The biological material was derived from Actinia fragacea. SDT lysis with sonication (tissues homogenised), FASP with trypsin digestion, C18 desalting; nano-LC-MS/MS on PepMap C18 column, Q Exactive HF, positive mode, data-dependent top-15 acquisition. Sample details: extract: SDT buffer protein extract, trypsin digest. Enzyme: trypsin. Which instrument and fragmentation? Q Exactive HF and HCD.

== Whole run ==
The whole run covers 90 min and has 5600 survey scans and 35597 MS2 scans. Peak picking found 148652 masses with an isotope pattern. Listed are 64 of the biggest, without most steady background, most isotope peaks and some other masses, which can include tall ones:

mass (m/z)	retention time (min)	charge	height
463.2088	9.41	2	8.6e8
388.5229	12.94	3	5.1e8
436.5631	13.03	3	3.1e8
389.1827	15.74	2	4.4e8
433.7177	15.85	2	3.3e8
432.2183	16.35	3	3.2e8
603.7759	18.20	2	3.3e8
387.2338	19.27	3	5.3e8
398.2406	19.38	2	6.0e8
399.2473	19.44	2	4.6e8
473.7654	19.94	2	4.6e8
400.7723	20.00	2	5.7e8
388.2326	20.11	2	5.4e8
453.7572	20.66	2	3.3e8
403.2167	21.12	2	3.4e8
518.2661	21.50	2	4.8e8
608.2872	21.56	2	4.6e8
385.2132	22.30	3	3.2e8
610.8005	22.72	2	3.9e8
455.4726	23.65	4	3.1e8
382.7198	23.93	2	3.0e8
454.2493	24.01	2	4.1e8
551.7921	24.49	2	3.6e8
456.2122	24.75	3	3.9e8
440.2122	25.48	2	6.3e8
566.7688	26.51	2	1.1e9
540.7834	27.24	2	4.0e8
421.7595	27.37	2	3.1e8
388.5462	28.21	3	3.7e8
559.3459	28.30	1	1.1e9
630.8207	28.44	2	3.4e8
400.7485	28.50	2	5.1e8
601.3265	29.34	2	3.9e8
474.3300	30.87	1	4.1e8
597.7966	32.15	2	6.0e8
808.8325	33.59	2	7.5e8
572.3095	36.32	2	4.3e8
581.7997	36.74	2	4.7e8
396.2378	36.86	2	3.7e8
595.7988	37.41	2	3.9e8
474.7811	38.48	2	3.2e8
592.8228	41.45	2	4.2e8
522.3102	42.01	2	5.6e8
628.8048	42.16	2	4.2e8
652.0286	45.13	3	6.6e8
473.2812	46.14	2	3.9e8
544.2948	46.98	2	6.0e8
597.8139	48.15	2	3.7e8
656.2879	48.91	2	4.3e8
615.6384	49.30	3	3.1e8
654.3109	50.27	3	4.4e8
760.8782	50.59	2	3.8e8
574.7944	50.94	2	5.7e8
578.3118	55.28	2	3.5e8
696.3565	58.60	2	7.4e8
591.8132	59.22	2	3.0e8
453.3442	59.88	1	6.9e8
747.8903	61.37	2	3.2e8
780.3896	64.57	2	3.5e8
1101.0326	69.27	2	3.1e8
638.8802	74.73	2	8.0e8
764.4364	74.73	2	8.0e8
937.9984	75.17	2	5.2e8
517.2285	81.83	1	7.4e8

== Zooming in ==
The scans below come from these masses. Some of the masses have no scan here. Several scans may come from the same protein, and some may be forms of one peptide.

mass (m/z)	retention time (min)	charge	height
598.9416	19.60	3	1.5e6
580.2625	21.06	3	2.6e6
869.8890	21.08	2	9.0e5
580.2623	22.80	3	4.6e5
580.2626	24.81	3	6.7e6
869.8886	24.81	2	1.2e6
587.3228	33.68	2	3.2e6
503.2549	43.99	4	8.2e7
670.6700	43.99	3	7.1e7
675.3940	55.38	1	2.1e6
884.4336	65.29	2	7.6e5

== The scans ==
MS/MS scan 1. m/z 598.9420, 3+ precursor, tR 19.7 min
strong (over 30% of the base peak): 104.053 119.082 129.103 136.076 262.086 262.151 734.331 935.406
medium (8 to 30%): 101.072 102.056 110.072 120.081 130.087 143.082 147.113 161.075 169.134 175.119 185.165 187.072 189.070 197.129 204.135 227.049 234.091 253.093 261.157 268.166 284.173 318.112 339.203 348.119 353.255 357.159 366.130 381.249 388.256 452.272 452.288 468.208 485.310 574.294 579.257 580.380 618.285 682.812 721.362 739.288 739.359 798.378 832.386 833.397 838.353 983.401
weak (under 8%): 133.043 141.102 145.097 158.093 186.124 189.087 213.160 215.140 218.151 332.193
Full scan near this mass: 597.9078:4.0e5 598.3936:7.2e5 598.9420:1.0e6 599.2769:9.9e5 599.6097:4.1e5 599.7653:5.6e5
Matched peaks:
* 147.113 = y1 +K
* 204.135 = y2 +G
* 332.193 = y3 +Q
* 574.294 = y5 +NQ
* 721.362 = y6 +F
* 682.812 = y11++
* 739.359 = y12++ +I
* 832.386 = y14++ +GE
* 189.070 = b2 +MG
* 318.112 = b3 +E
* 129.103 = y1-H2O
* 130.087 = y1-NH3
* 186.124 = y2-H2O
* 161.075 = a2
* 101.072 = immonium Q
* 102.056 = immonium E
* 104.053 = immonium M
* 120.081 = immonium F
ID: MGEIDNDNK(+57.02)FNQQGK, probability 0.70
Source protein: Major antigen-like (LOC116302485, A0A6P8ILG1, Actinia tenebrosa), if the peptide is right

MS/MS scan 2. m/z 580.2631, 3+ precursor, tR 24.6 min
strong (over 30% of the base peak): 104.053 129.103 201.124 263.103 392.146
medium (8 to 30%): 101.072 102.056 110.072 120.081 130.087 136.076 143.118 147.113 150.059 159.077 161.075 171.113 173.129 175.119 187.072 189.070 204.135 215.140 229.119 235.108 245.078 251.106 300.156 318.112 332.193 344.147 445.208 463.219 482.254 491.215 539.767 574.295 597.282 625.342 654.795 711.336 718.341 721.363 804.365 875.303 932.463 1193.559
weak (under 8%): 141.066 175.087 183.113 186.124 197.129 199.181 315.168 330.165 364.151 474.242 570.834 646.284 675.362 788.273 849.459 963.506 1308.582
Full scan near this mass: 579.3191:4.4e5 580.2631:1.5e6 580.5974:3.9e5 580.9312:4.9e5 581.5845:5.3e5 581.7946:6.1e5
Matched peaks:
* 147.113 = y1 +K
* 204.135 = y2 +G
* 332.193 = y3 +Q
* 574.295 = y5 +NQ
* 721.363 = y6 +F
* 849.459 = y7 +K
* 963.506 = y8 +N
* 482.254 = y8++
* 539.767 = y9++ +D
* 1193.559 = y10 +N(+0.98)
* 597.282 = y10++
* 1308.582 = y11 +D
* 654.795 = y11++
* 711.336 = y12++ +I
* 804.365 = y14++ +GE
* 189.070 = b2 +MG
* 318.112 = b3 +E
* 129.103 = y1-H2O
* 130.087 = y1-NH3
* 186.124 = y2-H2O
* 315.168 = y3-NH3
* 646.284 = y11-NH3++
* 161.075 = a2
* 300.156 = internal GEI
* 344.147 = internal IDN(+0.98)
* 101.072 = immonium Q
* 102.056 = immonium E
* 104.053 = immonium M
* 120.081 = immonium F
ID: MGEIDN(+0.98)DNKFNQQGK, probability 0.99
Source protein: Major antigen-like (LOC116302485, A0A6P8ILG1, Actinia tenebrosa)

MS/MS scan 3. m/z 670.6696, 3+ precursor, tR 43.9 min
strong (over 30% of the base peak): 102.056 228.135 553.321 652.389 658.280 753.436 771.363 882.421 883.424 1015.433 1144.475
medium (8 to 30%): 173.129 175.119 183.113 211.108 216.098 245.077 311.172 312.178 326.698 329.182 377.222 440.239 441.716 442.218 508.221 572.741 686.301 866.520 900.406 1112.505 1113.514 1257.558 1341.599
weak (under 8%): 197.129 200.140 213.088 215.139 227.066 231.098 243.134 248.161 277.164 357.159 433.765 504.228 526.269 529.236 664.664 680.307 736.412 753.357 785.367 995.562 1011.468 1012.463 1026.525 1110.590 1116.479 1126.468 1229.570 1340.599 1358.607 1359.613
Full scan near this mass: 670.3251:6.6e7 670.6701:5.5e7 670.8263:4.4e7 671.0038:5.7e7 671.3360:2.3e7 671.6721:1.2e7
Matched peaks:
* 175.119 = y1 +R
* 312.178 = y2 +H
* 440.239 = y3 +Q
* 553.321 = y4 +L
* 277.164 = y4++
* 652.389 = y5 +V
* 326.698 = y5++
* 753.436 = y6 +T
* 377.222 = y6++
* 866.520 = y7 +L
* 433.765 = y7++
* 995.562 = y8 +E
* 1110.590 = y9 +D
* 529.236 = b4
* 658.280 = b5 +E
* 771.363 = b6 +L
* 900.406 = b7 +E
* 1015.433 = b8 +D
* 508.221 = b8++
* 1144.475 = b9 +E
* 572.741 = b9++
* 1257.558 = b10 +L
* 1358.607 = b11 +T
* 736.412 = y6-NH3
* 753.357 = b6-H2O
* 1126.468 = b9-H2O
* 1340.599 = b11-H2O
* 102.056 = a1
* 1116.479 = a9
* 1229.570 = a10
* 664.664 = parent-H2O+++
* 197.129 = internal LT-H2O
* 215.139 = internal LT
* 227.066 = internal ED-H2O
* 243.134 = internal EL
* 245.077 = internal ED
* 1341.599 = b11-H2O isotope
* 1359.613 = b11 isotope
ID: ERNEELEDELTVLQHR, probability 0.99
Source protein: Major antigen-like (LOC116302485, A0A6P8ILG1, Actinia tenebrosa)

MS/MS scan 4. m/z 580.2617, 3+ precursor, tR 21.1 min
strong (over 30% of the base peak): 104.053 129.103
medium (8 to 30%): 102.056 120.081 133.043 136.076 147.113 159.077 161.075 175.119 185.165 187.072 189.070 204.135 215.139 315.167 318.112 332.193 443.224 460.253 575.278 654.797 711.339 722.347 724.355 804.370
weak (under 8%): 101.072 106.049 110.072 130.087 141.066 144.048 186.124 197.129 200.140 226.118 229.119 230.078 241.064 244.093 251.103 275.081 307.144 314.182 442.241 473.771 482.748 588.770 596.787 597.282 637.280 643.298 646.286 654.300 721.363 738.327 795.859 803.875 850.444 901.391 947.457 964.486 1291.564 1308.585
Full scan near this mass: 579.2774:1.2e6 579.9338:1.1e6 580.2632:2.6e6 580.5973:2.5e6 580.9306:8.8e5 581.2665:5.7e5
Same precursor as scan 2, but 4 min earlier. A modification may sit on another residue here, which would move the fragments between the two sites. Recurring here: that scan's y1, y2, y3, y10++, y11, y11++, y12++ and y14++.
Matched peaks:
* 147.113 = y1 +K
* 204.135 = y2 +G
* 332.193 = y3 +Q
* 460.253 = y4 +Q
* 575.278 = y5 +N(+0.98)
* 722.347 = y6 +F
* 850.444 = y7 +K
* 964.486 = y8 +N
* 482.748 = y8++
* 597.282 = y10++ +ND
* 1308.585 = y11 +D
* 654.797 = y11++
* 711.339 = y12++ +I
* 804.370 = y14++ +GE
* 189.070 = b2 +MG
* 318.112 = b3 +E
* 129.103 = y1-H2O
* 130.087 = y1-NH3
* 186.124 = y2-H2O
* 314.182 = y3-H2O
* 315.167 = y3-NH3
* 442.241 = y4-H2O
* 443.224 = y4-NH3
* 947.457 = y8-NH3
* 588.770 = y10-NH3++
* 1291.564 = y11-NH3
* 646.286 = y11-NH3++
* 795.859 = y14-NH3++
* 161.075 = a2
* 159.077 = internal GE-CO
* 187.072 = internal GE
* 229.119 = internal ID
* 230.078 = internal DN
* 244.093 = internal N(+0.98)Q
* 101.072 = immonium Q
* 102.056 = immonium E
* 104.053 = immonium M
* 120.081 = immonium F
ID: MGEIDNDNKFN(+0.98)QQGK, probability 0.99
Source protein: Major antigen-like (LOC116302485, A0A6P8ILG1, Actinia tenebrosa)

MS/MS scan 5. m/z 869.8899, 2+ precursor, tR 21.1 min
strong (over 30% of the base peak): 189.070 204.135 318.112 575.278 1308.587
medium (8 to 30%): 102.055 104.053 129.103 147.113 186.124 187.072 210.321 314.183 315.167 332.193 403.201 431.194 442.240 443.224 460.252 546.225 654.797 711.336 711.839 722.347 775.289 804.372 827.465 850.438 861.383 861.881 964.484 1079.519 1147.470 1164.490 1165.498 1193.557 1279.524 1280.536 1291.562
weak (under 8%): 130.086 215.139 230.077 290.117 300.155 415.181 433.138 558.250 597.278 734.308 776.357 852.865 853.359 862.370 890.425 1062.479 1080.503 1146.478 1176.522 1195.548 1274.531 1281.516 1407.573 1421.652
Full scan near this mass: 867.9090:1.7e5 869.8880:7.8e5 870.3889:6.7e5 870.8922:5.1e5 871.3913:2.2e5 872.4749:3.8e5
Same neutral mass as scan 4, in a different charge state and at about the same time. Shared peaks include that scan's y6, y7, y8, y10++, y11, y11++, y12++ and y14++.
Matched peaks:
* 147.113 = y1 +K
* 204.135 = y2 +G
* 332.193 = y3 +Q
* 460.252 = y4 +Q
* 575.278 = y5 +N(+0.98)
* 722.347 = y6 +F
* 850.438 = y7 +K
* 964.484 = y8 +N
* 1079.519 = y9 +D
* 1193.557 = y10 +N
* 597.278 = y10++
* 1308.587 = y11 +D
* 654.797 = y11++
* 1421.652 = y12 +I
* 711.336 = y12++
* 804.372 = y14++ +GE
* 189.070 = b2 +MG
* 318.112 = b3 +E
* 431.194 = b4 +I
* 546.225 = b5 +D
* 775.289 = b7 +ND
* 1164.490 = b10 +NKF
* 1279.524 = b11 +N(+0.98)
* 1407.573 = b12 +Q
* 129.103 = y1-H2O
* 130.086 = y1-NH3
* 186.124 = y2-H2O
* 314.183 = y3-H2O
* 315.167 = y3-NH3
* 442.240 = y4-H2O
* 443.224 = y4-NH3
* 558.250 = y5-NH3
* 1062.479 = y9-NH3
* 1176.522 = y10-NH3
* 1291.562 = y11-NH3
* 1146.478 = b10-H2O
* 1147.470 = b10-NH3
* 290.117 = a3
* 403.201 = a4
* 861.383 = parent-NH3++
* 187.072 = internal GE
* 230.077 = internal DN
* 300.155 = internal GEI
* 415.181 = internal GEID
* 102.055 = immonium E
* 104.053 = immonium M
* 711.839 = y12++ isotope
* 861.881 = parent-NH3++ isotope
* 1165.498 = b10 isotope
* 1280.536 = b11 isotope
ID: MGEIDNDNKFN(+0.98)QQGK, probability 0.99
Source protein: Major antigen-like (LOC116302485, A0A6P8ILG1, Actinia tenebrosa)

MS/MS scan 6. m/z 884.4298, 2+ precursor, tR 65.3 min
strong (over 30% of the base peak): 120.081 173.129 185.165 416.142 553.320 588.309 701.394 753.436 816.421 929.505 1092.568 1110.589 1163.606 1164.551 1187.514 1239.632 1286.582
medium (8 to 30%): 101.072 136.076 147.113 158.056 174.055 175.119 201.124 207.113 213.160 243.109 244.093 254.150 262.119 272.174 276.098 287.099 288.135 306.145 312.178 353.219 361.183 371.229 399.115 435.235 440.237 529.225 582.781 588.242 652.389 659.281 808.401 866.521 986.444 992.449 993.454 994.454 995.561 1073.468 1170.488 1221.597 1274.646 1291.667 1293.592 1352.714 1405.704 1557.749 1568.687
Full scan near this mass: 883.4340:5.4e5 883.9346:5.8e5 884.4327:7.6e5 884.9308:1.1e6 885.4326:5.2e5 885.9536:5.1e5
Relative to scan 3, this peptide measures about 242.14 Da lighter. The peaks in common include that scan's y2, y3, y4, y5, y6, y7, y8 and y9. Moved by the same mass: that scan's b4 to 287.099 (b2 here), b5 to 416.142 (b3 here), b6 to 529.225 (b4 here).
Matched peaks:
* 175.119 = y1 +R
* 312.178 = y2 +H
* 440.237 = y3 +Q
* 553.320 = y4 +L
* 652.389 = y5 +V
* 753.436 = y6 +T
* 866.521 = y7 +L
* 995.561 = y8 +E
* 1110.589 = y9 +D
* 1239.632 = y10 +E
* 1352.714 = y11 +L
* 158.056 = b1 +(+43.01)-N
* 287.099 = b2 +E
* 416.142 = b3 +E
* 529.225 = b4 +L
* 399.115 = b3-NH3
* 101.072 = immonium Q
ID: (+43.01)-NEELEDELTVLQHR, probability 0.90
Source protein: Major antigen-like (LOC116302485, A0A6P8ILG1, Actinia tenebrosa)

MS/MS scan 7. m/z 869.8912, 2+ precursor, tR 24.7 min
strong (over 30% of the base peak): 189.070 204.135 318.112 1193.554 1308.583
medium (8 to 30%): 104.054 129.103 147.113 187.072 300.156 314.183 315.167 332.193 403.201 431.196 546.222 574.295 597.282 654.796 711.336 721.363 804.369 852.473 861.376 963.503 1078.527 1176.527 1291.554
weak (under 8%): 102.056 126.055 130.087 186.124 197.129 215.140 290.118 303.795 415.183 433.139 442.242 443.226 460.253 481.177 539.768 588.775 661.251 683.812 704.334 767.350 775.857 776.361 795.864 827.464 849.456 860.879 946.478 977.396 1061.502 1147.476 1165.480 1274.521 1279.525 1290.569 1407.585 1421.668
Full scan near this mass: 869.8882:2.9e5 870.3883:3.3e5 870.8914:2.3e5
The same neutral mass as scan 2, in a different charge state and at about the same time. Shared peaks include that scan's y8, y9++, y10, y10++, y11, y11++, y12++ and y14++.
Matched peaks:
* 147.113 = y1 +K
* 204.135 = y2 +G
* 332.193 = y3 +Q
* 460.253 = y4 +Q
* 574.295 = y5 +N
* 721.363 = y6 +F
* 849.456 = y7 +K
* 963.503 = y8 +N
* 1078.527 = y9 +D
* 539.768 = y9++
* 1193.554 = y10 +N(+0.98)
* 597.282 = y10++
* 1308.583 = y11 +D
* 654.796 = y11++
* 1421.668 = y12 +I
* 711.336 = y12++
* 775.857 = y13++ +E
* 804.369 = y14++ +G
* 189.070 = b2 +MG
* 318.112 = b3 +E
* 431.196 = b4 +I
* 546.222 = b5 +D
* 661.251 = b6 +N(+0.98)
* 1165.480 = b10
* 1279.525 = b11 +N
* 1407.585 = b12 +Q
* 129.103 = y1-H2O
* 130.087 = y1-NH3
* 186.124 = y2-H2O
* 314.183 = y3-H2O
* 315.167 = y3-NH3
* 442.242 = y4-H2O
* 443.226 = y4-NH3
* 704.334 = y6-NH3
* 946.478 = y8-NH3
* 1061.502 = y9-NH3
* 1176.527 = y10-NH3
* 1290.569 = y11-H2O
* 1291.554 = y11-NH3
* 767.350 = y13-NH3++
* 1147.476 = b10-H2O
* 290.118 = a3
* 403.201 = a4
* 860.879 = parent-H2O++
* 861.376 = parent-NH3++
* 187.072 = internal GE
* 300.156 = internal GEI
* 415.183 = internal GEID
* 102.056 = immonium E
* 104.054 = immonium M
* 776.361 = y13++ isotope
ID: MGEIDN(+0.98)DNKFNQQGK, probability 0.99
Source protein: Major antigen-like (LOC116302485, A0A6P8ILG1, Actinia tenebrosa)

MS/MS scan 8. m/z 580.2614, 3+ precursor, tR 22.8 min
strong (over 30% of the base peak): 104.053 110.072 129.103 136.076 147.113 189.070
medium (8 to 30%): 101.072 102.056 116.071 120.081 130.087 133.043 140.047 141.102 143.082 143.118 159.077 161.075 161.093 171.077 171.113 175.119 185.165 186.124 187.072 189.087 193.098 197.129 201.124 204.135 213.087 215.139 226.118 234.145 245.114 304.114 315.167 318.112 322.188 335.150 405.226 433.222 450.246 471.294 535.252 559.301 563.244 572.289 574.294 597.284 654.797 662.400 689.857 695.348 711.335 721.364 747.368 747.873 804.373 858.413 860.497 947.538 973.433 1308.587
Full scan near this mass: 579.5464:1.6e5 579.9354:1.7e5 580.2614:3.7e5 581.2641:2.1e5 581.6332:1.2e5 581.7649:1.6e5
Matched peaks:
* 147.113 = y1 +K
* 204.135 = y2 +G
* 574.294 = y5 +NQQ
* 721.364 = y6 +F
* 597.284 = y10++
* 1308.587 = y11 +D
* 654.797 = y11++
* 711.335 = y12++ +I
* 804.373 = y14++ +GE
* 189.070 = b2 +MG
* 318.112 = b3 +E
* 129.103 = y1-H2O
* 130.087 = y1-NH3
* 186.124 = y2-H2O
* 315.167 = y3-NH3
* 161.075 = a2
* 101.072 = immonium Q
* 102.056 = immonium E
* 104.053 = immonium M
* 120.081 = immonium F
ID: MGEIDN(+0.98)DNKFNQQGK, probability 0.50; MGEIDNDN(+0.98)KFNQQGK, probability 0.50
Source protein: Major antigen-like (LOC116302485, A0A6P8ILG1, Actinia tenebrosa)

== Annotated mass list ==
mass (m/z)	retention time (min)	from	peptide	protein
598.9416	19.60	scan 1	MGEIDNDNK(+57.02)FNQQGK (uncertain)	Major antigen-like (A0A6P8ILG1), if the peptide is right
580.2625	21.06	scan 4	MGEIDNDNKFN(+0.98)QQGK	Major antigen-like (A0A6P8ILG1)
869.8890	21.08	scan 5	MGEIDNDNKFN(+0.98)QQGK	Major antigen-like (A0A6P8ILG1)
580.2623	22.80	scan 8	MGEIDN(+0.98)DNKFNQQGK (site uncertain)	Major antigen-like (A0A6P8ILG1)
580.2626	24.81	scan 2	MGEIDN(+0.98)DNKFNQQGK	Major antigen-like (A0A6P8ILG1)
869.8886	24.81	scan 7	MGEIDN(+0.98)DNKFNQQGK	Major antigen-like (A0A6P8ILG1)
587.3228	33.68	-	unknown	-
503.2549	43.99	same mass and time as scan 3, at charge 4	ERNEELEDELTVLQHR	Major antigen-like (A0A6P8ILG1)
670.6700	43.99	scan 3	ERNEELEDELTVLQHR	Major antigen-like (A0A6P8ILG1)
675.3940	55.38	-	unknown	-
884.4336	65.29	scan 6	(+43.01)-NEELEDELTVLQHR	Major antigen-like (A0A6P8ILG1)

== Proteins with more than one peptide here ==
- Scans 2, 3, 4, 5, 6, 7 and 8: 3 peptides of Major antigen-like (LOC116302485, A0A6P8ILG1, Actinia tenebrosa). These scans cover residues 2623-2653 of its 2835 residues. Scan 1 may belong here too.